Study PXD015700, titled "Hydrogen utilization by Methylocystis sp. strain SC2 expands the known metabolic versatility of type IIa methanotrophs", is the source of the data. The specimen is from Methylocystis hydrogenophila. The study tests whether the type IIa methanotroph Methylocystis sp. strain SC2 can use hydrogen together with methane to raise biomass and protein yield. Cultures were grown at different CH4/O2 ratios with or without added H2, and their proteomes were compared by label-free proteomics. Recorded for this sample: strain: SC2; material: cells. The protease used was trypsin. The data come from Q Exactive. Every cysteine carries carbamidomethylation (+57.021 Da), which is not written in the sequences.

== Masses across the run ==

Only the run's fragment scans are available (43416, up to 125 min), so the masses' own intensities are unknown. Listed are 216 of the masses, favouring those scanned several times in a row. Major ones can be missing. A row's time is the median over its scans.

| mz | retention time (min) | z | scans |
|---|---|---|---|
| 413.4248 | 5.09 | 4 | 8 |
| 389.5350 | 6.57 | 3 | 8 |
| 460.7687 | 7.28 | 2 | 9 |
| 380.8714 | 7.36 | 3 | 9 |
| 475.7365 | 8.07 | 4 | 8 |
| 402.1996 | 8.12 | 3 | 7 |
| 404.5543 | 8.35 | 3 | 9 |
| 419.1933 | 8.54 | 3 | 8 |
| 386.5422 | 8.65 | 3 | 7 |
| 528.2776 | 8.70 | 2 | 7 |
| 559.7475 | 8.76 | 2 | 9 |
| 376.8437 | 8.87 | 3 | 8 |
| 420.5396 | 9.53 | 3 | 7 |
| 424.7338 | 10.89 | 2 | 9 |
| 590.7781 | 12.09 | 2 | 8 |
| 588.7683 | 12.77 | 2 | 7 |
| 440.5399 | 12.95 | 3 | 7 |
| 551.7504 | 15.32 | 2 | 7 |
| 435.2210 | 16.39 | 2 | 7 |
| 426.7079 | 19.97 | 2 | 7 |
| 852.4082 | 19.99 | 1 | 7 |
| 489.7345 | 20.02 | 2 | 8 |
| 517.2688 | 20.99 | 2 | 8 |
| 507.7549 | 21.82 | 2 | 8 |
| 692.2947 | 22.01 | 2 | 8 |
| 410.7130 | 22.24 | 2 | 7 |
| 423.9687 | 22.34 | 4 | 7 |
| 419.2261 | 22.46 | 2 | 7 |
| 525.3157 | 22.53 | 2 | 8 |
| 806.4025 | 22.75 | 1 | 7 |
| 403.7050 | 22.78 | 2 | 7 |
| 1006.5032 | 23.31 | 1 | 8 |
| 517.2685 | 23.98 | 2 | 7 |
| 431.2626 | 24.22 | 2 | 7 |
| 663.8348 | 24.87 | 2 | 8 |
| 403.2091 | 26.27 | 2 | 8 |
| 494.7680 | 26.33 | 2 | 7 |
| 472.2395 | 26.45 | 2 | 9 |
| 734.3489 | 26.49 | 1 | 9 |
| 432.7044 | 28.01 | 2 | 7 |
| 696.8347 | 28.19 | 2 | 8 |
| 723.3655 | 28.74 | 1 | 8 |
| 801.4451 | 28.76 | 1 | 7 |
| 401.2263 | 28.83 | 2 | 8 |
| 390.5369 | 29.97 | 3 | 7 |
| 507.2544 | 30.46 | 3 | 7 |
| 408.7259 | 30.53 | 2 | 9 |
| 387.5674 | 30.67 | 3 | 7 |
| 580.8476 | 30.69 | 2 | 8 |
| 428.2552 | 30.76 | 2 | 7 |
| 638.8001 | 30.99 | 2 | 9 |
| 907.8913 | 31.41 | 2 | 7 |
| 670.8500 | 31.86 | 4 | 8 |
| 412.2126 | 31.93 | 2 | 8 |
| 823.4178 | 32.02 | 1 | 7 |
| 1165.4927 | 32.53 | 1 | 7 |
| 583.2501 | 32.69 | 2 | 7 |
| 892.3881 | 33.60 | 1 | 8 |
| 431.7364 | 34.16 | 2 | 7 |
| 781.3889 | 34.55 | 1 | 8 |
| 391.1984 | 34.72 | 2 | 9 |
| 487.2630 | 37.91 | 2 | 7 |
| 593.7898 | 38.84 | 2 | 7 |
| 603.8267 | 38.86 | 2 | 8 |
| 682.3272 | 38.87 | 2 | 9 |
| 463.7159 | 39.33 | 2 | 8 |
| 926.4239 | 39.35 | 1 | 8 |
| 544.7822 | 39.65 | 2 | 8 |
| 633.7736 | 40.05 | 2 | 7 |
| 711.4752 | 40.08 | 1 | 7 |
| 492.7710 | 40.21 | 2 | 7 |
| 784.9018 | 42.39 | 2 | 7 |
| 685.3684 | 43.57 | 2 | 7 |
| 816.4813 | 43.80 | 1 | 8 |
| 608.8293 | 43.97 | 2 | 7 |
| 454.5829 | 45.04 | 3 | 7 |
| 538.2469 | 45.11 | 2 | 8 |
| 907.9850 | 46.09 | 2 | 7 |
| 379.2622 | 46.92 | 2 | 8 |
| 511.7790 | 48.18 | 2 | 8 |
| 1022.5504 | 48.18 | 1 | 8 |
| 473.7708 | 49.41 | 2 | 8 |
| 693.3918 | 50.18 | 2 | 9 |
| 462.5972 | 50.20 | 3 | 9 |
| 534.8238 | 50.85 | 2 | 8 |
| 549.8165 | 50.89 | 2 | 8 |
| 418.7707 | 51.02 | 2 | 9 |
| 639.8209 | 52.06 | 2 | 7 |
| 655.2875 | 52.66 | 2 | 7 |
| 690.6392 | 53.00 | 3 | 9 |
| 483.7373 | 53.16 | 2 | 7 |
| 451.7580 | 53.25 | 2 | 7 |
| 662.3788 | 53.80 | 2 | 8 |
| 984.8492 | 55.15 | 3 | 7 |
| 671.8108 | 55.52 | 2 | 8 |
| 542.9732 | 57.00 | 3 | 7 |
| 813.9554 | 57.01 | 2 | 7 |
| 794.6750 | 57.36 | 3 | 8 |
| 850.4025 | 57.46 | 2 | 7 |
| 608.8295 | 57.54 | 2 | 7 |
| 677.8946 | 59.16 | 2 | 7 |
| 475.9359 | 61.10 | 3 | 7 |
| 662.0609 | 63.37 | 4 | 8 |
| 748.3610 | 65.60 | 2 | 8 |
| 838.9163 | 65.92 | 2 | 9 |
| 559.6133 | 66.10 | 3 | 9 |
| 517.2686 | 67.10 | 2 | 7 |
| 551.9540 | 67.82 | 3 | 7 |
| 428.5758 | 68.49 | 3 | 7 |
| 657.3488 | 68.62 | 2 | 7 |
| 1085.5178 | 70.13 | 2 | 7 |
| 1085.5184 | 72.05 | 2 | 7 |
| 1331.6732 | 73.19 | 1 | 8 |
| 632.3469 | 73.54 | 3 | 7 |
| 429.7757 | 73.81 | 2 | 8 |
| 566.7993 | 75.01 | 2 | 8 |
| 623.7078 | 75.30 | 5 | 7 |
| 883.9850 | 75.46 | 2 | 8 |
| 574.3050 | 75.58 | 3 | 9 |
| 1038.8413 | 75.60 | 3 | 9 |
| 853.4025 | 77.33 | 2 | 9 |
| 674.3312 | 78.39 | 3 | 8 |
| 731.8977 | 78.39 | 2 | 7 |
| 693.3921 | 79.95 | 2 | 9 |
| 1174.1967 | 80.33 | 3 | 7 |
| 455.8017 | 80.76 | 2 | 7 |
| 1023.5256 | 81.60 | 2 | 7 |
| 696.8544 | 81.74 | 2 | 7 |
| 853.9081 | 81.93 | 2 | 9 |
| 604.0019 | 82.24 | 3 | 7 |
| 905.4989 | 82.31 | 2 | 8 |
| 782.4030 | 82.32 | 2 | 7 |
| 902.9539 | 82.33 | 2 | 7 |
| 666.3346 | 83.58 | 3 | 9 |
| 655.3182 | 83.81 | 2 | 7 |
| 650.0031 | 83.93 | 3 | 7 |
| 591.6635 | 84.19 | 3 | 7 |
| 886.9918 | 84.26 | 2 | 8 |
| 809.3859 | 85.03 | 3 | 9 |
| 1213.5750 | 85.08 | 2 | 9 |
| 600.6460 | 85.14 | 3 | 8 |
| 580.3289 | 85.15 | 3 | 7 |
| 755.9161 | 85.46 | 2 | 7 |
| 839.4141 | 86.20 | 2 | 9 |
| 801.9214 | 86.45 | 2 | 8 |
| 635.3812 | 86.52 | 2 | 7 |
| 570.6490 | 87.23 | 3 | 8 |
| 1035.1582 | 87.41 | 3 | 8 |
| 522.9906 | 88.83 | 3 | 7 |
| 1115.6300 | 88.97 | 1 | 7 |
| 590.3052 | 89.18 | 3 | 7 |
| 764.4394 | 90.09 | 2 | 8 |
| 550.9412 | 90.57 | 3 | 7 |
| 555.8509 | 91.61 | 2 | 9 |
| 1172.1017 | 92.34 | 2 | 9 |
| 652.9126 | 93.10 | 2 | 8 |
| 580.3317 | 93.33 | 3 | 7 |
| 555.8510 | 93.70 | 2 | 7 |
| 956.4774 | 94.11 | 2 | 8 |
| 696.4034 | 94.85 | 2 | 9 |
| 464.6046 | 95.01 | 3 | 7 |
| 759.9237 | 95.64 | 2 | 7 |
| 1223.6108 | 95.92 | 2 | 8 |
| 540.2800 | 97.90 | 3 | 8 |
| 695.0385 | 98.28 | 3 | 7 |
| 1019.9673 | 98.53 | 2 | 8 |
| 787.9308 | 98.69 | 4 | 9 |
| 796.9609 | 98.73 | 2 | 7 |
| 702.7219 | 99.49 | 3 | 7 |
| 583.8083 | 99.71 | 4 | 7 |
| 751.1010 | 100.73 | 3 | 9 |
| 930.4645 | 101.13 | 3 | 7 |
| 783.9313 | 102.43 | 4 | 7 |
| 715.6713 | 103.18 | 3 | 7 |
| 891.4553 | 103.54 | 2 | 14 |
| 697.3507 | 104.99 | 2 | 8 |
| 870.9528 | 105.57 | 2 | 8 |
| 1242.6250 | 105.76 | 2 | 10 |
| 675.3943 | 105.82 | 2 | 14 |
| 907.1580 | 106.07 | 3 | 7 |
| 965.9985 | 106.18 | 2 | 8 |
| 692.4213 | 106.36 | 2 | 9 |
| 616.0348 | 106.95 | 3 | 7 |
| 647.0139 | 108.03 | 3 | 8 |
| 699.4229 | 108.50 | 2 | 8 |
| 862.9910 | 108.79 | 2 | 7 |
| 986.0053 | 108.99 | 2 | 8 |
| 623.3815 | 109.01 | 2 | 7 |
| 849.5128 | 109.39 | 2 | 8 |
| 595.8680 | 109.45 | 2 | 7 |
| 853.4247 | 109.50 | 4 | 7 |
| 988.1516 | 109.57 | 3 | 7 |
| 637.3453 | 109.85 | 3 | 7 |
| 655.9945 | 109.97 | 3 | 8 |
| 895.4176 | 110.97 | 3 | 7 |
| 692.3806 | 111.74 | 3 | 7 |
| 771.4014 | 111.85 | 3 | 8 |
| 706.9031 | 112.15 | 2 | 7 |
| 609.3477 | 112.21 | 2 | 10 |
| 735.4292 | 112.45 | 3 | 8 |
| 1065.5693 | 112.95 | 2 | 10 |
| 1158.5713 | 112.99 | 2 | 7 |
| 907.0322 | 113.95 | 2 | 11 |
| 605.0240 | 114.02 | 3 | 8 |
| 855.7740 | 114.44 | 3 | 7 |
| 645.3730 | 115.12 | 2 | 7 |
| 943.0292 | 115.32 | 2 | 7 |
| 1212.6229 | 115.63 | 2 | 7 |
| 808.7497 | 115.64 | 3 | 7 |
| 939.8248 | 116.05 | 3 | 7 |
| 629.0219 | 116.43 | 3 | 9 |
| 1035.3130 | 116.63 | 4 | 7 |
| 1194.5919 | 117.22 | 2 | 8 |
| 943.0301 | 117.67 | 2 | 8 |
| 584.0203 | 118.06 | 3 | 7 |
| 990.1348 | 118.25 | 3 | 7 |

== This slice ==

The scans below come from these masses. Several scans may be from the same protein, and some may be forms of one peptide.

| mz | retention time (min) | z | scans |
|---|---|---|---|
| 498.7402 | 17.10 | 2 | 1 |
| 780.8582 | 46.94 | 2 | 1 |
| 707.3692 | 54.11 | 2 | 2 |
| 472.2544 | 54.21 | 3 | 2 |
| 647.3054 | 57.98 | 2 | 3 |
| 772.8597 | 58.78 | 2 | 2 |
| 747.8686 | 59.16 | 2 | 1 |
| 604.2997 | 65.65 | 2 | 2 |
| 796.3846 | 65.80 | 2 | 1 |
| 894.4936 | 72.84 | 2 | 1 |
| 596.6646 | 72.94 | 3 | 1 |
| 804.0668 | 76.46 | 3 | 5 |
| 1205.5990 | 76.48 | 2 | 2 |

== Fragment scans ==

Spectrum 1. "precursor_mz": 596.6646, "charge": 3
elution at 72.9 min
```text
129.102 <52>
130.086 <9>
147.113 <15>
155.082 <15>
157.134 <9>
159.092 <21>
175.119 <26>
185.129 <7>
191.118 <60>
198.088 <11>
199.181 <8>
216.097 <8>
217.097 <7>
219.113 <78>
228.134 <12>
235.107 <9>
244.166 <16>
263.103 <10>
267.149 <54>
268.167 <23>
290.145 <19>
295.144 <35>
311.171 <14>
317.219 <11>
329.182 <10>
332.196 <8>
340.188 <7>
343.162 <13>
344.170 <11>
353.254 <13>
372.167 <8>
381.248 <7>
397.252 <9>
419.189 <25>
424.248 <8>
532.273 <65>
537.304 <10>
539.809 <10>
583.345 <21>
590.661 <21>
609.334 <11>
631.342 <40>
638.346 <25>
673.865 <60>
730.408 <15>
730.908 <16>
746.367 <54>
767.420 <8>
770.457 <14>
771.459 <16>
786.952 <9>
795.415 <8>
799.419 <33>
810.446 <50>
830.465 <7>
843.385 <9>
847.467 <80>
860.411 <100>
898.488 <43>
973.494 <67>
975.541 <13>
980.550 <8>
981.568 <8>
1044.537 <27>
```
Matches:
* QSLIAGGWKPNVGYGLK, almost certain, 99%
Assignments: 147.113 -> y1 | 317.219 -> y3 | 537.304 -> y5 | 847.467 -> y8 | 638.346 -> y12²⁺ | 673.865 -> y13²⁺ | 730.408 -> y14²⁺ | 786.952 -> y15²⁺ | 830.465 -> y16²⁺ | 216.097 -> b2 | 329.182 -> b3 | 129.102 -> y1-H2O | 130.086 -> y1-NH3 | 198.088 -> b2-H2O | 311.171 -> b3-H2O | 609.334 -> b7-H2O | 795.415 -> b8-H2O | 590.661 -> prec-H2O³⁺ | 372.167 -> int. AGGW | 159.092 -> imm W | 730.908 -> y14²⁺+i
Further peaks fit a co-eluting peptide: FALNDVIEDR (2+), giving 175.119 -> y1 | 219.113 -> b2 | 290.145 -> y2 | 332.196 -> b3 | 419.189 -> y3 | 532.273 -> y4 | 631.342 -> y5 | 746.367 -> y6 | 860.411 -> y7 | 973.494 -> y8 | 1044.537 -> y9

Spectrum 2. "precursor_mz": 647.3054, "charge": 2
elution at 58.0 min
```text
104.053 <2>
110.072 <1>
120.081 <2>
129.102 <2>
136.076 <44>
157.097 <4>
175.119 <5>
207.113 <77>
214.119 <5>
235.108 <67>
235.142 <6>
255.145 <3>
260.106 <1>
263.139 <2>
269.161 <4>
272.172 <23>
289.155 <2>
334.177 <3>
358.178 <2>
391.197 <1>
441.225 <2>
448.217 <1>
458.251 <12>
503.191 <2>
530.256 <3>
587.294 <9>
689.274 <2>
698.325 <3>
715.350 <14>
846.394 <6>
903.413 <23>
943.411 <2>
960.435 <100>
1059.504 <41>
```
Matches:
* AYVGGMQEWPR, almost certain, 99%
Assignments: 175.119 -> y1 | 272.172 -> y2 | 458.251 -> y3 | 587.294 -> y4 | 715.350 -> y5 | 358.178 -> y5²⁺ | 846.394 -> y6 | 903.413 -> y7 | 960.435 -> y8 | 1059.504 -> y9 | 530.256 -> y9²⁺ | 235.108 -> b2 | 334.177 -> b3 | 391.197 -> b4 | 448.217 -> b5 | 255.145 -> y2-NH3 | 441.225 -> y3-NH3 | 698.325 -> y5-NH3 | 943.411 -> y8-NH3 | 207.113 -> a2 | 129.102 -> int. VG-CO | 157.097 -> int. VG | 214.119 -> int. VGG | 235.142 -> int. YV-CO | 260.106 -> int. MQ | 263.139 -> int. YV | 104.053 -> imm M | 136.076 -> imm Y

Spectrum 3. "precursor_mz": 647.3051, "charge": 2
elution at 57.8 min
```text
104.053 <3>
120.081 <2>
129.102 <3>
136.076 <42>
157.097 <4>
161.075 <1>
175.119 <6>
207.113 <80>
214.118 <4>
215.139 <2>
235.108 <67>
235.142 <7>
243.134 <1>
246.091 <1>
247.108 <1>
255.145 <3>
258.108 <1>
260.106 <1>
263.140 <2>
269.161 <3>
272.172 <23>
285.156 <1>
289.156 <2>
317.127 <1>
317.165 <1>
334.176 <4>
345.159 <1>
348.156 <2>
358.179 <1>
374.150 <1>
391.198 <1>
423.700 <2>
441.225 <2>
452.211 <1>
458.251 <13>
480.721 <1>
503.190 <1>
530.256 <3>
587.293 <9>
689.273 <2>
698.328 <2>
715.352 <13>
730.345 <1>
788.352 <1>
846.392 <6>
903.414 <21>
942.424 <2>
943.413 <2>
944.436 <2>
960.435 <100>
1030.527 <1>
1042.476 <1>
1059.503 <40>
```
The same precursor as scan 2 and at about the same time. Recurring here: that scan's y4, y5, y5²⁺, y6, y7, y8, y9 and y9²⁺.
Matches:
* AYVGGMQEWPR, almost certain, 99%
Assignments: 175.119 -> y1 | 272.172 -> y2 | 458.251 -> y3 | 587.293 -> y4 | 715.352 -> y5 | 358.179 -> y5²⁺ | 846.392 -> y6 | 423.700 -> y6²⁺ | 903.414 -> y7 | 452.211 -> y7²⁺ | 960.435 -> y8 | 480.721 -> y8²⁺ | 1059.503 -> y9 | 530.256 -> y9²⁺ | 235.108 -> b2 | 334.176 -> b3 | 391.198 -> b4 | 255.145 -> y2-NH3 | 441.225 -> y3-NH3 | 698.328 -> y5-NH3 | 942.424 -> y8-H2O | 943.413 -> y8-NH3 | 1042.476 -> y9-NH3 | 207.113 -> a2 | 129.102 -> int. VG-CO | 157.097 -> int. VG | 214.118 -> int. VGG | 235.142 -> int. YV-CO | 246.091 -> int. GGM | 258.108 -> int. QE | 260.106 -> int. MQ | 263.140 -> int. YV | 317.127 -> int. GMQ | 345.159 -> int. VGGM | 374.150 -> int. GGMQ | 104.053 -> imm M | 136.076 -> imm Y

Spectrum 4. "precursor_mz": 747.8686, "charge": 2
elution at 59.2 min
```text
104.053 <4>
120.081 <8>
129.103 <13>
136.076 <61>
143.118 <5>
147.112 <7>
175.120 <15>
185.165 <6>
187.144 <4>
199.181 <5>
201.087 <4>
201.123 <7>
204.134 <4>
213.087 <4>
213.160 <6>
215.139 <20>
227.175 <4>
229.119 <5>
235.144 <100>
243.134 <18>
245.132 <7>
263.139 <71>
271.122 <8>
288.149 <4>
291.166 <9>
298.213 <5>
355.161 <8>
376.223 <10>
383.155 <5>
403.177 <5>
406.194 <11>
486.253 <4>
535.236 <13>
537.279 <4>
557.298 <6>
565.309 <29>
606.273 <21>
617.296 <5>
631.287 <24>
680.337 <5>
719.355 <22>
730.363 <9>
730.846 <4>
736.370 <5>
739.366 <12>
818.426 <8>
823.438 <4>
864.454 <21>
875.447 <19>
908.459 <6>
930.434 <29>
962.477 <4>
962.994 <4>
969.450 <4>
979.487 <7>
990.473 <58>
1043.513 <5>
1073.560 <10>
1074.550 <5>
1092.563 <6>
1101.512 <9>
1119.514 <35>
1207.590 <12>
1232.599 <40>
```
Matches:
* MRDIDAIDLYNR, almost certain, 99%
Assignments: 175.120 -> y1 | 565.309 -> y4 | 680.337 -> y5 | 864.454 -> y7 | 979.487 -> y8 | 1092.563 -> y9 | 1207.590 -> y10 | 288.149 -> b2 | 403.177 -> b3 | 631.287 -> b5 | 930.434 -> b8 | 1043.513 -> b9 | 1074.550 -> y9-H2O | 271.122 -> b2-NH3 | 739.366 -> prec-NH3²⁺ | 104.053 -> imm M | 136.076 -> imm Y

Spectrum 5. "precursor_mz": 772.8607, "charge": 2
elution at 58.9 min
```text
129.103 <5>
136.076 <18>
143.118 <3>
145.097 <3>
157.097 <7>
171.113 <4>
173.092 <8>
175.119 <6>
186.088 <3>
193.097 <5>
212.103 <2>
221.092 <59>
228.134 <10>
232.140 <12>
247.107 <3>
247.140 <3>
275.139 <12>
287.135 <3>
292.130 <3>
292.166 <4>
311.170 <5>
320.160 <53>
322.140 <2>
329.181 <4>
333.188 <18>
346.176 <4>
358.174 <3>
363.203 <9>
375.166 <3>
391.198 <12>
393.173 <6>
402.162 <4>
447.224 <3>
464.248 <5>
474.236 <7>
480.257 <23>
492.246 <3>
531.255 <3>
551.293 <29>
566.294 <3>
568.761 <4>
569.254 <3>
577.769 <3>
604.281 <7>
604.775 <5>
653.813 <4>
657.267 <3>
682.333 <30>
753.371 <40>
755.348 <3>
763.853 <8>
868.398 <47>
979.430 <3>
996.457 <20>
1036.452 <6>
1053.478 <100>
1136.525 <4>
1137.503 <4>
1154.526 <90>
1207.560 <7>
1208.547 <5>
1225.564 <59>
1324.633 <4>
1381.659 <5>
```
Matches:
* YGVATGQDAMAFTGR, almost certain, 99%
Assignments: 175.119 -> y1 | 232.140 -> y2 | 333.188 -> y3 | 480.257 -> y4 | 551.293 -> y5 | 682.333 -> y6 | 753.371 -> y7 | 868.398 -> y8 | 996.457 -> y9 | 1053.478 -> y10 | 1154.526 -> y11 | 577.769 -> y11²⁺ | 1225.564 -> y12 | 1324.633 -> y13 | 1381.659 -> y14 | 221.092 -> b2 | 320.160 -> b3 | 391.198 -> b4 | 492.246 -> b5 | 979.430 -> y9-NH3 | 1036.452 -> y10-NH3 | 1136.525 -> y11-H2O | 1137.503 -> y11-NH3 | 568.761 -> y11-H2O²⁺ | 569.254 -> y11-NH3²⁺ | 1207.560 -> y12-H2O | 1208.547 -> y12-NH3 | 604.281 -> y12-H2O²⁺ | 604.775 -> y12-NH3²⁺ | 653.813 -> y13-H2O²⁺ | 474.236 -> b5-H2O | 531.255 -> b6-H2O | 193.097 -> a2 | 292.166 -> a3 | 363.203 -> a4 | 464.248 -> a5 | 763.853 -> prec-H2O²⁺ | 129.103 -> int. GV-CO | 143.118 -> int. VA-CO | 145.097 -> int. AT-CO | 157.097 -> int. GV | 171.113 -> int. VA | 173.092 -> int. AT | 186.088 -> int. GQ | 228.134 -> int. GVA | 287.135 -> int. TGQ | 329.181 -> int. GVAT | 358.174 -> int. ATGQ | 402.162 -> int. TGQD | 136.076 -> imm Y

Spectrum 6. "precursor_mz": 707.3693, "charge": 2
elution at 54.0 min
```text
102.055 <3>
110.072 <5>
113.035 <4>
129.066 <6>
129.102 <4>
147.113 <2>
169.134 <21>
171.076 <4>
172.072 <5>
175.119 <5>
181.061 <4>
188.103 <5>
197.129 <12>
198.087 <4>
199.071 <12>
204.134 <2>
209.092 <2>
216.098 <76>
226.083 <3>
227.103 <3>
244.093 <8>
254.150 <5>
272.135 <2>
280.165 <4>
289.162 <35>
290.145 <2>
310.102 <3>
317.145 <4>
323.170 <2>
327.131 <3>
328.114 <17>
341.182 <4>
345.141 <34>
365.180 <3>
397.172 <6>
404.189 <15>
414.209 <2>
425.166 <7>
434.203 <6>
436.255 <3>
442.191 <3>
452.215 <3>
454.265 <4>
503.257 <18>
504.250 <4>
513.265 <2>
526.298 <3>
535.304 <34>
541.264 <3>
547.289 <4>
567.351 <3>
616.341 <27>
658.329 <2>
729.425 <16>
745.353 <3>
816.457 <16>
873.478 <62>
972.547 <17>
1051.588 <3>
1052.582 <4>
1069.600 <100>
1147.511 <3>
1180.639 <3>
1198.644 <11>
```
Matches:
* TNEPVGSIIVDNR, almost certain, 99%
Assignments: 175.119 -> y1 | 289.162 -> y2 | 404.189 -> y3 | 503.257 -> y4 | 616.341 -> y5 | 729.425 -> y6 | 816.457 -> y7 | 873.478 -> y8 | 972.547 -> y9 | 1069.600 -> y10 | 535.304 -> y10²⁺ | 1198.644 -> y11 | 216.098 -> b2 | 345.141 -> b3 | 442.191 -> b4 | 541.264 -> b5 | 272.135 -> y2-NH3 | 1051.588 -> y10-H2O | 1052.582 -> y10-NH3 | 526.298 -> y10-H2O²⁺ | 1180.639 -> y11-H2O | 198.087 -> b2-H2O | 199.071 -> b2-NH3 | 327.131 -> b3-H2O | 328.114 -> b3-NH3 | 425.166 -> b4-NH3 | 188.103 -> a2 | 317.145 -> a3 | 513.265 -> a5 | 169.134 -> int. PV-CO | 197.129 -> int. PV | 209.092 -> int. EP-H2O | 226.083 -> int. NE-H2O | 227.103 -> int. EP | 244.093 -> int. NE | 254.150 -> int. PVG | 341.182 -> int. PVGS | 454.265 -> int. PVGSI | 567.351 -> int. PVGSII | 102.055 -> imm E

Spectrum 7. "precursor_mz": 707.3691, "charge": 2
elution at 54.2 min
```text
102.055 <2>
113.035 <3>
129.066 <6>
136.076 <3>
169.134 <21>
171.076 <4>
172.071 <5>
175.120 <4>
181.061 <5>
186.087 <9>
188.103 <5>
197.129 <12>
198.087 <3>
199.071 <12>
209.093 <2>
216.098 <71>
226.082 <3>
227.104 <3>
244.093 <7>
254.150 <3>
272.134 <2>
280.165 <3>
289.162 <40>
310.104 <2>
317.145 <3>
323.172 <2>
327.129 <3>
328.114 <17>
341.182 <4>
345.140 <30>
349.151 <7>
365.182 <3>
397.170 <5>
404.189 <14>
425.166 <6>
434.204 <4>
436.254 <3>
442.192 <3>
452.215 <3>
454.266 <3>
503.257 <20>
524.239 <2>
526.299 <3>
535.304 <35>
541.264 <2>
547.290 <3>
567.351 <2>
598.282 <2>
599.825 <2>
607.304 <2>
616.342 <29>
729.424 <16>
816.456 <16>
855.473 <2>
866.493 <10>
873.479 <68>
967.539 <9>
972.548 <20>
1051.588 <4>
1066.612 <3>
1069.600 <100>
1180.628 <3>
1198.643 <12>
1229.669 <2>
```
The same precursor as scan 6 and at about the same time. The peaks in common include scan 6's y5, y6, y7, y8, y9, y10, y10²⁺ and y11.
Matches:
* TNEPVGSIIVDNR, almost certain, 99%
Assignments: 175.120 -> y1 | 289.162 -> y2 | 404.189 -> y3 | 503.257 -> y4 | 616.342 -> y5 | 729.424 -> y6 | 816.456 -> y7 | 873.479 -> y8 | 972.548 -> y9 | 1069.600 -> y10 | 535.304 -> y10²⁺ | 1198.643 -> y11 | 599.825 -> y11²⁺ | 216.098 -> b2 | 345.140 -> b3 | 442.192 -> b4 | 541.264 -> b5 | 598.282 -> b6 | 272.134 -> y2-NH3 | 855.473 -> y8-H2O | 1051.588 -> y10-H2O | 526.299 -> y10-H2O²⁺ | 1180.628 -> y11-H2O | 198.087 -> b2-H2O | 199.071 -> b2-NH3 | 327.129 -> b3-H2O | 328.114 -> b3-NH3 | 425.166 -> b4-NH3 | 524.239 -> b5-NH3 | 188.103 -> a2 | 317.145 -> a3 | 169.134 -> int. PV-CO | 197.129 -> int. PV | 209.093 -> int. EP-H2O | 226.082 -> int. NE-H2O | 227.104 -> int. EP | 244.093 -> int. NE | 254.150 -> int. PVG | 341.182 -> int. PVGS | 454.266 -> int. PVGSI | 567.351 -> int. PVGSII | 102.055 -> imm E

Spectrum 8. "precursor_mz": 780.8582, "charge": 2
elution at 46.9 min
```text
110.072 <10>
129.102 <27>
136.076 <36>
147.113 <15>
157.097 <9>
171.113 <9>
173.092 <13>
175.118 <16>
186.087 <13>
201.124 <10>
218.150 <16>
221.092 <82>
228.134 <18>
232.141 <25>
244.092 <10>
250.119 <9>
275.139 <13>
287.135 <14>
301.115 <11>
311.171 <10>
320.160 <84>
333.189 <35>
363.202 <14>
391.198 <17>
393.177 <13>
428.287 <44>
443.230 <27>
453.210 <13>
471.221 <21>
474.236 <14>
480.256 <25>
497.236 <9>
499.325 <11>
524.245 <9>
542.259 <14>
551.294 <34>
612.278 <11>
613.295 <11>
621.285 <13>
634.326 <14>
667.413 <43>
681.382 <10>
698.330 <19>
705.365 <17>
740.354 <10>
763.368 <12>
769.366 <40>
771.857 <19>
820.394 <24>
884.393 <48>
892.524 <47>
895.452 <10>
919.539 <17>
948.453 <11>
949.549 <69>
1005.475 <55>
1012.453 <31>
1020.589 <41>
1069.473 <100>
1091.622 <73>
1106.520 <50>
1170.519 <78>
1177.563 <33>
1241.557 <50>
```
Compared with scan 5, this peptide measures about 16.00 Da heavier. Recurring here: scan 5's b2, b3, b4, y1, y2, y3, y4 and y5. Shifted by that mass: that scan's y6 to 698.330, y7 to 769.366, y8 to 884.393, y9 to 1012.453, y10 to 1069.473.
Matches:
* YGVATGQDAM[+15.9949]AFTGR, almost certain, 99%
Assignments: 175.118 -> y1 | 232.141 -> y2 | 333.189 -> y3 | 480.256 -> y4 | 551.294 -> y5 | 698.330 -> y6 | 769.366 -> y7 | 884.393 -> y8 | 1012.453 -> y9 | 1069.473 -> y10 | 1170.519 -> y11 | 1241.557 -> y12 | 621.285 -> y12²⁺ | 221.092 -> b2 | 320.160 -> b3 | 391.198 -> b4 | 705.365 -> y7-CH4SO | 820.394 -> y8-CH4SO | 948.453 -> y9-CH4SO | 1005.475 -> y10-CH4SO | 1106.520 -> y11-CH4SO | 1177.563 -> y12-CH4SO | 612.278 -> y12-H2O²⁺ | 474.236 -> b5-H2O | 363.202 -> a4 | 771.857 -> prec-H2O²⁺ | 129.102 -> int. GV-CO | 157.097 -> int. GV | 171.113 -> int. VA | 173.092 -> int. AT | 186.087 -> int. GQ | 228.134 -> int. GVA | 244.092 -> int. QD | 287.135 -> int. TGQ | 301.115 -> int. GQD | 136.076 -> imm Y

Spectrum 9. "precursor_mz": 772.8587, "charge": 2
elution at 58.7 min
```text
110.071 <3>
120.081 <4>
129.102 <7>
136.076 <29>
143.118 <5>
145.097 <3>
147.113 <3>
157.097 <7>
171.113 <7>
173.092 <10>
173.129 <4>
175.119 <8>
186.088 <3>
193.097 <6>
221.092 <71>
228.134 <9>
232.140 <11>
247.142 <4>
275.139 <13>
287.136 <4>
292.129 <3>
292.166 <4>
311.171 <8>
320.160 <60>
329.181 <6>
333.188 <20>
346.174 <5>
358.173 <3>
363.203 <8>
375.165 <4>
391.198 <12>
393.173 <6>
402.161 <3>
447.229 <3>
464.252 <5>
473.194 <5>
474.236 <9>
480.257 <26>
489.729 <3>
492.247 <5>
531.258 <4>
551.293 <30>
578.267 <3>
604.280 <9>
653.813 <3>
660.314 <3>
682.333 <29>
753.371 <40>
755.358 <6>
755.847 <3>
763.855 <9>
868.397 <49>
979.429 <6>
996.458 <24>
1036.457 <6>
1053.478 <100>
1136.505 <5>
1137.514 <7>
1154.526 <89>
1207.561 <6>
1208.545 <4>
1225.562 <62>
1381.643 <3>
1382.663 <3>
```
The same precursor as scan 5 and at about the same time. Recurring here: scan 5's y6, y7, y8, y9, y10, y11, y12 and y14.
Matches:
* YGVATGQDAMAFTGR, almost certain, 99%
Assignments: 175.119 -> y1 | 232.140 -> y2 | 333.188 -> y3 | 480.257 -> y4 | 551.293 -> y5 | 682.333 -> y6 | 753.371 -> y7 | 868.397 -> y8 | 996.458 -> y9 | 1053.478 -> y10 | 1154.526 -> y11 | 1225.562 -> y12 | 1381.643 -> y14 | 221.092 -> b2 | 320.160 -> b3 | 391.198 -> b4 | 492.247 -> b5 | 979.429 -> y9-NH3 | 489.729 -> y9-H2O²⁺ | 1036.457 -> y10-NH3 | 1136.505 -> y11-H2O | 1207.561 -> y12-H2O | 1208.545 -> y12-NH3 | 604.280 -> y12-H2O²⁺ | 653.813 -> y13-H2O²⁺ | 474.236 -> b5-H2O | 531.258 -> b6-H2O | 193.097 -> a2 | 292.166 -> a3 | 363.203 -> a4 | 464.252 -> a5 | 763.855 -> prec-H2O²⁺ | 129.102 -> int. GV-CO | 143.118 -> int. VA-CO | 145.097 -> int. AT-CO | 157.097 -> int. GV | 171.113 -> int. VA | 173.092 -> int. AT | 186.088 -> int. GQ | 228.134 -> int. GVA | 287.136 -> int. TGQ | 329.181 -> int. GVAT | 358.173 -> int. ATGQ | 402.161 -> int. TGQD | 120.081 -> imm F | 136.076 -> imm Y

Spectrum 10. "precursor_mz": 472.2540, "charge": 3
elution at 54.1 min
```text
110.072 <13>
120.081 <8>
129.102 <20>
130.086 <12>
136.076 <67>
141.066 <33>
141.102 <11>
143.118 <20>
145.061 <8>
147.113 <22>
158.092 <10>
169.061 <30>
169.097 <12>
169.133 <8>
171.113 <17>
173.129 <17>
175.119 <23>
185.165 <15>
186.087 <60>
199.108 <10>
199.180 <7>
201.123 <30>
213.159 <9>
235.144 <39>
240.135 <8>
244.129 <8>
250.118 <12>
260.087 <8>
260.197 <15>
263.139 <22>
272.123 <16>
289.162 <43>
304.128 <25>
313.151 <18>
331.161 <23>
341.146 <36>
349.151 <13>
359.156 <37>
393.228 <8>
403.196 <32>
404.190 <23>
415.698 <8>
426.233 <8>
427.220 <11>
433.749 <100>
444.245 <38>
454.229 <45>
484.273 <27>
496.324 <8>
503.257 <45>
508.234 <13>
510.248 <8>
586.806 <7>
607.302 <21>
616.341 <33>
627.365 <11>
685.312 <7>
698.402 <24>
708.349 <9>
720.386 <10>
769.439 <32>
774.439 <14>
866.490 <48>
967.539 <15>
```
Matches:
* TNEPVGSIIVDNR selected as M+1, more likely than not, 80%
* something else, less likely, 20%
Assignments: 175.119 -> y1 | 289.162 -> y2 | 404.190 -> y3 | 503.257 -> y4 | 616.341 -> y5 | 685.312 -> b7 | 158.092 -> y1-NH3

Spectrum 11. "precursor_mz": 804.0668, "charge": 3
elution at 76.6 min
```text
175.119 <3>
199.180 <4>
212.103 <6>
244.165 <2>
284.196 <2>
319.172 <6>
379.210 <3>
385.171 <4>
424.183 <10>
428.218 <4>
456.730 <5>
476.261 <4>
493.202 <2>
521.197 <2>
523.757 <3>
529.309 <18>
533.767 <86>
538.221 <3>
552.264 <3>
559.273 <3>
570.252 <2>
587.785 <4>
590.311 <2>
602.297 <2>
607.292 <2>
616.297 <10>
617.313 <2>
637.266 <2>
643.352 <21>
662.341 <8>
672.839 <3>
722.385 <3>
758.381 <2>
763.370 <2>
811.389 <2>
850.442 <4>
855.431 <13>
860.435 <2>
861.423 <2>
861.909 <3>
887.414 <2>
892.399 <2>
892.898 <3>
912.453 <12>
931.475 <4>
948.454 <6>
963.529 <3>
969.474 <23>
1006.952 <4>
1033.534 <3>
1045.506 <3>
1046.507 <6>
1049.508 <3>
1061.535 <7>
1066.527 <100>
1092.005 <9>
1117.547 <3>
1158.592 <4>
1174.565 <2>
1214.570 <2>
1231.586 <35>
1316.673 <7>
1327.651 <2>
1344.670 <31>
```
Matches:
* WPHLQPTADAGGLPGGPDNPLGSR, almost certain, 99%
Assignments: 175.119 -> y1 | 319.172 -> y3 | 529.309 -> y5 | 643.352 -> y6 | 758.381 -> y7 | 855.431 -> y8 | 428.218 -> y8²⁺ | 912.453 -> y9 | 456.730 -> y9²⁺ | 969.474 -> y10 | 1066.527 -> y11 | 533.767 -> y11²⁺ | 590.311 -> y12²⁺ | 662.341 -> b5 | 860.435 -> b7 | 931.475 -> b8 | 1046.507 -> b9 | 523.757 -> b9²⁺ | 1117.547 -> b10 | 559.273 -> b10²⁺ | 1174.565 -> b11 | 587.785 -> b11²⁺ | 1231.586 -> b12 | 616.297 -> b12²⁺ | 1344.670 -> b13 | 672.839 -> b13²⁺ | 1049.508 -> y11-NH3 | 1214.570 -> b12-NH3 | 607.292 -> b12-H2O²⁺ | 1327.651 -> b13-NH3 | 1316.673 -> a13 | 212.103 -> int. NP | 379.210 -> int. HLQ | 385.171 -> int. PTAD | 424.183 -> int. PDNP | 476.261 -> int. PHLQ

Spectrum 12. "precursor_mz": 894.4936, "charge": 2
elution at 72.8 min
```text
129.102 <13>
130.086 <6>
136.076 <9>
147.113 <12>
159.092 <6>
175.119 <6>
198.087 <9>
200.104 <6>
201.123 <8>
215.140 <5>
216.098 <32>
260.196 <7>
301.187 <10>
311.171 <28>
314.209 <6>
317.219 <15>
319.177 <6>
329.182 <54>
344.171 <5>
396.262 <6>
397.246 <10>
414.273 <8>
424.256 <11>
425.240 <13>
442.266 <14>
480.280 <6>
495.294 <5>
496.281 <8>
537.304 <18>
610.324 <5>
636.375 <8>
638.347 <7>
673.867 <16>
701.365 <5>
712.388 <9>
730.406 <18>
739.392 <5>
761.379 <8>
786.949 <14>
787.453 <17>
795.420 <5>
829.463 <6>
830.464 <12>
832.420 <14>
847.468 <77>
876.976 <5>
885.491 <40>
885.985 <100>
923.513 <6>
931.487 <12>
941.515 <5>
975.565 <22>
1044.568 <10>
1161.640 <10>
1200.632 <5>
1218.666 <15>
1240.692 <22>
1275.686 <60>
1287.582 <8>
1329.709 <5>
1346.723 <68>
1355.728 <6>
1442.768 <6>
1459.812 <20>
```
The same neutral mass as scan 1, in a different charge state and at about the same time. Shared peaks include that scan's y3, y5, y8, y12²⁺, y13²⁺, y14²⁺, y15²⁺ and y16²⁺.
Matches:
* QSLIAGGWKPNVGYGLK, almost certain, 99%
Assignments: 147.113 -> y1 | 260.196 -> y2 | 317.219 -> y3 | 480.280 -> y4 | 537.304 -> y5 | 636.375 -> y6 | 847.468 -> y8 | 975.565 -> y9 | 1161.640 -> y10 | 1218.666 -> y11 | 1275.686 -> y12 | 638.347 -> y12²⁺ | 1346.723 -> y13 | 673.867 -> y13²⁺ | 1459.812 -> y14 | 730.406 -> y14²⁺ | 786.949 -> y15²⁺ | 830.464 -> y16²⁺ | 216.098 -> b2 | 329.182 -> b3 | 442.266 -> b4 | 941.515 -> b9 | 129.102 -> y1-H2O | 130.086 -> y1-NH3 | 1442.768 -> y14-NH3 | 198.087 -> b2-H2O | 311.171 -> b3-H2O | 424.256 -> b4-H2O | 425.240 -> b4-NH3 | 495.294 -> b5-H2O | 496.281 -> b5-NH3 | 610.324 -> b7-NH3 | 795.420 -> b8-H2O | 923.513 -> b9-H2O | 301.187 -> a3 | 414.273 -> a4 | 885.491 -> prec-H2O²⁺ | 885.985 -> prec-NH3²⁺ | 201.123 -> int. SL | 314.209 -> int. SLI | 136.076 -> imm Y | 159.092 -> imm W | 787.453 -> y15²⁺+i
Further peaks fit a co-eluting peptide: AAGFSDPVLVAANDGVGTK (2+), giving 200.104 -> b3 | 761.379 -> y8 | 832.420 -> y9 | 931.487 -> y10 | 1044.568 -> y11 | 1240.692 -> y13

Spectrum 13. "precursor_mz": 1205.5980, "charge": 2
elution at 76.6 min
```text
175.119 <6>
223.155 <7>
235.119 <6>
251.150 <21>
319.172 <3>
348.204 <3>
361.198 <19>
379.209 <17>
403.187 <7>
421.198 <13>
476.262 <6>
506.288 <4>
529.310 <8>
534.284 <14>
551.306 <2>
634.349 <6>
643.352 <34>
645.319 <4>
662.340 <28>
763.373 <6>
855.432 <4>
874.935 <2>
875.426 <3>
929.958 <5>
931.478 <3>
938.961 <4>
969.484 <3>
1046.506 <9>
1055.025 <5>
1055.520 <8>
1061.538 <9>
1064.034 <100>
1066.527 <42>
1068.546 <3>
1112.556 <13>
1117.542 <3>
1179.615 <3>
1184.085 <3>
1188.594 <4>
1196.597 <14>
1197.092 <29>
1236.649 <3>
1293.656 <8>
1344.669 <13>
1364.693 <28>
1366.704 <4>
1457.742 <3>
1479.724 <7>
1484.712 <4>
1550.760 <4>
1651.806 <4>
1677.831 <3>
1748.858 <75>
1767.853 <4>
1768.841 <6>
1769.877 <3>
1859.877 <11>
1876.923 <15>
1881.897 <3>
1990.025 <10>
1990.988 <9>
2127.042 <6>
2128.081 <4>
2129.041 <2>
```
The same neutral mass as scan 11, in a different charge state and at about the same time. The peaks in common include that scan's b13, y1, y3, y5, y6, y8, y10 and y11.
Matches:
* WPHLQPTADAGGLPGGPDNPLGSR, almost certain, 99%
Assignments: 175.119 -> y1 | 319.172 -> y3 | 529.310 -> y5 | 643.352 -> y6 | 855.432 -> y8 | 969.484 -> y10 | 1066.527 -> y11 | 1179.615 -> y12 | 1293.656 -> y14 | 1364.693 -> y15 | 1479.724 -> y16 | 1550.760 -> y17 | 1651.806 -> y18 | 1748.858 -> y19 | 874.935 -> y19²⁺ | 1876.923 -> y20 | 938.961 -> y20²⁺ | 2127.042 -> y22 | 1064.034 -> y22²⁺ | 1112.556 -> y23²⁺ | 421.198 -> b3 | 534.284 -> b4 | 662.340 -> b5 | 931.478 -> b8 | 1046.506 -> b9 | 1117.542 -> b10 | 1344.669 -> b13 | 1767.853 -> b18 | 1881.897 -> b19 | 1859.877 -> y20-NH3 | 929.958 -> y20-H2O²⁺ | 1055.025 -> y22-H2O²⁺ | 1055.520 -> y22-NH3²⁺ | 403.187 -> b3-H2O | 645.319 -> b5-NH3 | 875.426 -> b18-H2O²⁺ | 506.288 -> a4 | 634.349 -> a5 | 1196.597 -> prec-H2O²⁺ | 1197.092 -> prec-NH3²⁺ | 223.155 -> int. HL-CO | 235.119 -> int. PH | 251.150 -> int. HL | 348.204 -> int. PHL | 379.209 -> int. HLQ | 476.262 -> int. PHLQ

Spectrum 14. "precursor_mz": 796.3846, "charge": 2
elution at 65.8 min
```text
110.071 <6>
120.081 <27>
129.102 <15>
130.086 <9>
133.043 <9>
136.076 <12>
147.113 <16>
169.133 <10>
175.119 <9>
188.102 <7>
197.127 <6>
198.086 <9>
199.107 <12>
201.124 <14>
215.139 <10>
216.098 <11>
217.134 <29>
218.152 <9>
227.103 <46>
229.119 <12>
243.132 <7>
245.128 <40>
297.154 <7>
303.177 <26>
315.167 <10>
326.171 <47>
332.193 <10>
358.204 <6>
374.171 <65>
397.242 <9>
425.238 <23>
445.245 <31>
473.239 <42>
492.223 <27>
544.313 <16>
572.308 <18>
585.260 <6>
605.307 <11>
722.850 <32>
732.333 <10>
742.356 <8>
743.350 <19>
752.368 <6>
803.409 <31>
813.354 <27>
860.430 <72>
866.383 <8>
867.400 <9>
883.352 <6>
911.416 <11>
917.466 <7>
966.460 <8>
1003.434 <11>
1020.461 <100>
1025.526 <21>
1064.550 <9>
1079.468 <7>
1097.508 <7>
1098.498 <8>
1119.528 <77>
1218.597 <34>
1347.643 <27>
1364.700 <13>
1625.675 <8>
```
Matches:
* FPEVVCGPTLCNAK, almost certain, 99%
Assignments: 147.113 -> y1 | 218.152 -> y2 | 332.193 -> y3 | 492.223 -> y4 | 605.307 -> y5 | 803.409 -> y7 | 860.430 -> y8 | 1020.461 -> y9 | 1119.528 -> y10 | 1218.597 -> y11 | 1347.643 -> y12 | 722.850 -> y13²⁺ | 245.128 -> b2 | 374.171 -> b3 | 473.239 -> b4 | 572.308 -> b5 | 732.333 -> b6 | 129.102 -> y1-H2O | 130.086 -> y1-NH3 | 201.124 -> y2-NH3 | 315.167 -> y3-NH3 | 1003.434 -> y9-NH3 | 217.134 -> a2 | 445.245 -> a4 | 544.313 -> a5 | 197.127 -> int. TL-H2O | 199.107 -> int. PT | 215.139 -> int. TL | 227.103 -> int. PE | 229.119 -> int. EV | 326.171 -> int. PEV | 425.238 -> int. PEVV | 120.081 -> imm F | 133.043 -> imm C(cam)

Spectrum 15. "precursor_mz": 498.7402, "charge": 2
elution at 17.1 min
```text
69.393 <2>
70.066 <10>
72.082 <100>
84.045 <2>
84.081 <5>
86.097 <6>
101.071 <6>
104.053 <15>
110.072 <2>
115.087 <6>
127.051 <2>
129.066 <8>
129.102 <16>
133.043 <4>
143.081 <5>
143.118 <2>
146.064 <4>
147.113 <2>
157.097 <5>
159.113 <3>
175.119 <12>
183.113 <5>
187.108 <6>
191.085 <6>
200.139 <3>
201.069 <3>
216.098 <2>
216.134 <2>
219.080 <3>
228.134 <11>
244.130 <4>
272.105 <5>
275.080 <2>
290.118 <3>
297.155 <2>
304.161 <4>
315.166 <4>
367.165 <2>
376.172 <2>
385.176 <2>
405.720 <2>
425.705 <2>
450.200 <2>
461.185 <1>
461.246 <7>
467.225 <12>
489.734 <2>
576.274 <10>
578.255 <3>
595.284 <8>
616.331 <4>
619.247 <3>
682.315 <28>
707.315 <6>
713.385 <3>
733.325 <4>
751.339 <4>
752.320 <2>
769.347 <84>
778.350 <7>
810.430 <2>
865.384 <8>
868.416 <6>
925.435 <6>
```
Matches:
* AGVSSQYER, almost certain, 99%
Assignments: 175.119 -> y1 | 304.161 -> y2 | 467.225 -> y3 | 595.284 -> y4 | 682.315 -> y5 | 769.347 -> y6 | 385.176 -> y6²⁺ | 868.416 -> y7 | 925.435 -> y8 | 129.066 -> b2 | 228.134 -> b3 | 315.166 -> b4 | 450.200 -> y3-NH3 | 578.255 -> y4-NH3 | 751.339 -> y6-H2O | 752.320 -> y6-NH3 | 376.172 -> y6-H2O²⁺ | 425.705 -> y7-H2O²⁺ | 297.155 -> b4-H2O | 101.071 -> a2 | 200.139 -> a3 | 489.734 -> prec-H2O²⁺ | 129.102 -> int. GV-CO | 157.097 -> int. GV | 159.113 -> int. VS-CO | 187.108 -> int. VS | 216.098 -> int. SQ | 244.130 -> int. GVS | 72.082 -> imm V | 84.045 -> imm E-H2O

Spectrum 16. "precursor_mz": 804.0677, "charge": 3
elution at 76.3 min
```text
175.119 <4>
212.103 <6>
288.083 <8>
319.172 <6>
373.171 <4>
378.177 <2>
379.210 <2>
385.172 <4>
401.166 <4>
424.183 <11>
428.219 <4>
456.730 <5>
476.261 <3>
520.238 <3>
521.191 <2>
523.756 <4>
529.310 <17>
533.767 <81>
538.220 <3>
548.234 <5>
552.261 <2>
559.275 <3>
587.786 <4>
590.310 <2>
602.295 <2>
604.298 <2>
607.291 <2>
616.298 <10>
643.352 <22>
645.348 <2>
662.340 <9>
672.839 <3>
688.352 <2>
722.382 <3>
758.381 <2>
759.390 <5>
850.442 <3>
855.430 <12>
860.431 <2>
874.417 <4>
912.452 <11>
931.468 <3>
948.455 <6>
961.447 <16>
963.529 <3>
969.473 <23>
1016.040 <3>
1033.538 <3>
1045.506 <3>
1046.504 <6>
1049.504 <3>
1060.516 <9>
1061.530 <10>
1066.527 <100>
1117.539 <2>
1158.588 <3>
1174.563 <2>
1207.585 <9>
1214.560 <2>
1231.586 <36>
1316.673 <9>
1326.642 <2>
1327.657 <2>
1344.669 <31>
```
The same neutral mass as scan 13, in a different charge state and at about the same time. Shared peaks include that scan's b13, y1, y3, y5, y6, y8, y10 and y11.
Matches:
* WPHLQPTADAGGLPGGPDNPLGSR, almost certain, 99%
Assignments: 175.119 -> y1 | 319.172 -> y3 | 529.310 -> y5 | 643.352 -> y6 | 758.381 -> y7 | 855.430 -> y8 | 428.219 -> y8²⁺ | 912.452 -> y9 | 456.730 -> y9²⁺ | 969.473 -> y10 | 1066.527 -> y11 | 533.767 -> y11²⁺ | 590.310 -> y12²⁺ | 662.340 -> b5 | 759.390 -> b6 | 1046.504 -> b9 | 523.756 -> b9²⁺ | 1117.539 -> b10 | 559.275 -> b10²⁺ | 1174.563 -> b11 | 587.786 -> b11²⁺ | 1231.586 -> b12 | 616.298 -> b12²⁺ | 1344.669 -> b13 | 672.839 -> b13²⁺ | 1049.504 -> y11-NH3 | 1214.560 -> b12-NH3 | 607.291 -> b12-H2O²⁺ | 1316.673 -> a13 | 212.103 -> int. NP | 379.210 -> int. HLQ | 385.172 -> int. PTAD | 424.183 -> int. PDNP | 476.261 -> int. PHLQ

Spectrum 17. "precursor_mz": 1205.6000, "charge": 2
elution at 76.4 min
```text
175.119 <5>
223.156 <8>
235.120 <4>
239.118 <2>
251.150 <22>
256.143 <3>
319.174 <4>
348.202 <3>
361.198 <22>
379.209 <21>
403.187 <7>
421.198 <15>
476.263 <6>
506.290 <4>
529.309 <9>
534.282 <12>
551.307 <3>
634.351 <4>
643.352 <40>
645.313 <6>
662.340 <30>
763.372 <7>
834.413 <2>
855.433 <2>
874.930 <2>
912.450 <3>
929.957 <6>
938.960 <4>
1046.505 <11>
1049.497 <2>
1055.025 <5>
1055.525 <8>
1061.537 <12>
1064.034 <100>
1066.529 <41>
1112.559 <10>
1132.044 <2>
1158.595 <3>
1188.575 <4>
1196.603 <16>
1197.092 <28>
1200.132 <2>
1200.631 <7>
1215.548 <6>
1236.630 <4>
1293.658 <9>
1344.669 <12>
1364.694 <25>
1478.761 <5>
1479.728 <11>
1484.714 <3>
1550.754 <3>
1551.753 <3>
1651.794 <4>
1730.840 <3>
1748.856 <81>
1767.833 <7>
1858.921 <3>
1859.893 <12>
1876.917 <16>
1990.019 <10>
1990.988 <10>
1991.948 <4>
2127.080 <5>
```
Same precursor as scan 13 and at about the same time. Recurring here: that scan's y17, y18, y19, y19²⁺, y20, y20²⁺, y22²⁺ and y23²⁺.
Matches:
* WPHLQPTADAGGLPGGPDNPLGSR, almost certain, 99%
Assignments: 175.119 -> y1 | 319.174 -> y3 | 529.309 -> y5 | 643.352 -> y6 | 855.433 -> y8 | 912.450 -> y9 | 1066.529 -> y11 | 1236.630 -> y13 | 1293.658 -> y14 | 1364.694 -> y15 | 1479.728 -> y16 | 1550.754 -> y17 | 1651.794 -> y18 | 1748.856 -> y19 | 874.930 -> y19²⁺ | 1876.917 -> y20 | 938.960 -> y20²⁺ | 1064.034 -> y22²⁺ | 1112.559 -> y23²⁺ | 421.198 -> b3 | 534.282 -> b4 | 662.340 -> b5 | 1046.505 -> b9 | 1344.669 -> b13 | 1767.833 -> b18 | 1049.497 -> y11-NH3 | 1730.840 -> y19-H2O | 1858.921 -> y20-H2O | 1859.893 -> y20-NH3 | 929.957 -> y20-H2O²⁺ | 1055.025 -> y22-H2O²⁺ | 1055.525 -> y22-NH3²⁺ | 403.187 -> b3-H2O | 645.313 -> b5-NH3 | 256.143 -> a2 | 506.290 -> a4 | 634.351 -> a5 | 1196.603 -> prec-H2O²⁺ | 1197.092 -> prec-NH3²⁺ | 223.156 -> int. HL-CO | 235.120 -> int. PH | 251.150 -> int. HL | 348.202 -> int. PHL | 379.209 -> int. HLQ | 476.263 -> int. PHLQ | 1551.753 -> y17+i

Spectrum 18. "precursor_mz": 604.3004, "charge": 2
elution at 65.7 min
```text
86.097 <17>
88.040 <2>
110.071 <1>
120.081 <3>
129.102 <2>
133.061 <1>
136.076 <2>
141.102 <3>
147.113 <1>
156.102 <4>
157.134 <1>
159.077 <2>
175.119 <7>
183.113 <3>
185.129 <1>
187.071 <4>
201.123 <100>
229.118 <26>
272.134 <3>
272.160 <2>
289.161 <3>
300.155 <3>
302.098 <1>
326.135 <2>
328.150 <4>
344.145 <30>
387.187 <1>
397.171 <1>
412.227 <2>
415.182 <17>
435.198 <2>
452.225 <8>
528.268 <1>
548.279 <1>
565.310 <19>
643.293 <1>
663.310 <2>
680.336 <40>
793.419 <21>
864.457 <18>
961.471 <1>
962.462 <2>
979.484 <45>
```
Relative to scan 4, the neutral mass is about 287.14 Da lighter. The peaks in common include that scan's y1, y4, y5, y7 and y8. Moved by the same mass: that scan's b5 to 344.145 (b3 here), b8 to 643.293 (b6 here).
Matches:
* DIDAIDLYNR, almost certain, 99%
Assignments: 175.119 -> y1 | 289.161 -> y2 | 452.225 -> y3 | 565.310 -> y4 | 680.336 -> y5 | 793.419 -> y6 | 864.457 -> y7 | 979.484 -> y8 | 229.118 -> b2 | 344.145 -> b3 | 415.182 -> b4 | 528.268 -> b5 | 643.293 -> b6 | 272.134 -> y2-NH3 | 435.198 -> y3-NH3 | 548.279 -> y4-NH3 | 663.310 -> y5-NH3 | 961.471 -> y8-H2O | 962.462 -> y8-NH3 | 326.135 -> b3-H2O | 397.171 -> b4-H2O | 88.040 -> a1 | 201.123 -> a2 | 387.187 -> a4 | 157.134 -> int. AI-CO | 159.077 -> int. DA-CO | 185.129 -> int. AI | 187.071 -> int. DA | 300.155 -> int. IDA | 86.097 -> imm L/I | 136.076 -> imm Y

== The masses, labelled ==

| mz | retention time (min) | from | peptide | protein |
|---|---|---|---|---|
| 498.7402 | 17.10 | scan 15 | AGVSSQYER | L,D-transpeptidase (A0A3G8M3M6) |
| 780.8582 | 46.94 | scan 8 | YGVATGQDAM[+15.9949]AFTGR | L,D-transpeptidase (A0A3G8M3M6) |
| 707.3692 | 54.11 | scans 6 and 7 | TNEPVGSIIVDNR | L,D-transpeptidase (A0A3G8M3M6) |
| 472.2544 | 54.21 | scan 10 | TNEPVGSIIVDNR selected as M+1 (uncertain) | L,D-transpeptidase (A0A3G8M3M6), if the peptide is right |
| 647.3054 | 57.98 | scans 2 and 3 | AYVGGMQEWPR | L,D-transpeptidase (A0A3G8M3M6) |
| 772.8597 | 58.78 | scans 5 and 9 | YGVATGQDAMAFTGR | L,D-transpeptidase (A0A3G8M3M6) |
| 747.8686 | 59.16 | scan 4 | MRDIDAIDLYNR | L,D-transpeptidase (A0A3G8M3M6) |
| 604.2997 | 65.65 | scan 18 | DIDAIDLYNR | L,D-transpeptidase (A0A3G8M3M6) |
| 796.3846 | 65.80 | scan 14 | FPEVVCGPTLCNAK | Uncharacterized protein (A0ABX6EE90) |
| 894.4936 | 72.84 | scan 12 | QSLIAGGWKPNVGYGLK | Uncharacterized protein (A0ABX6EE90) |
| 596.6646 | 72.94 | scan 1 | QSLIAGGWKPNVGYGLK | Uncharacterized protein (A0ABX6EE90) |
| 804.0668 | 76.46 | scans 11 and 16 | WPHLQPTADAGGLPGGPDNPLGSR | L,D-transpeptidase (A0A3G8M3M6) |
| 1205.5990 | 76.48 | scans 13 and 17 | WPHLQPTADAGGLPGGPDNPLGSR | L,D-transpeptidase (A0A3G8M3M6) |

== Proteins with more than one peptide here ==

- Scans 1, 12 and 14: 2 peptides of Uncharacterized protein (F7D13_03350, A0ABX6EE90, Methylocystis rosea). These scans cover residues 39-55 and 65-78 of its 105 residues.
- Scans 2, 3, 4, 5, 6, 7, 8, 9, 11, 13, 15, 16, 17 and 18: 7 peptides of L,D-transpeptidase (EHO51_02705, A0A3G8M3M6, Methylocystis rosea). These scans cover residues 45-53, 60-72, 88-113, 124-147 and 182-193 of its 203 residues. Scan 10 may belong here too.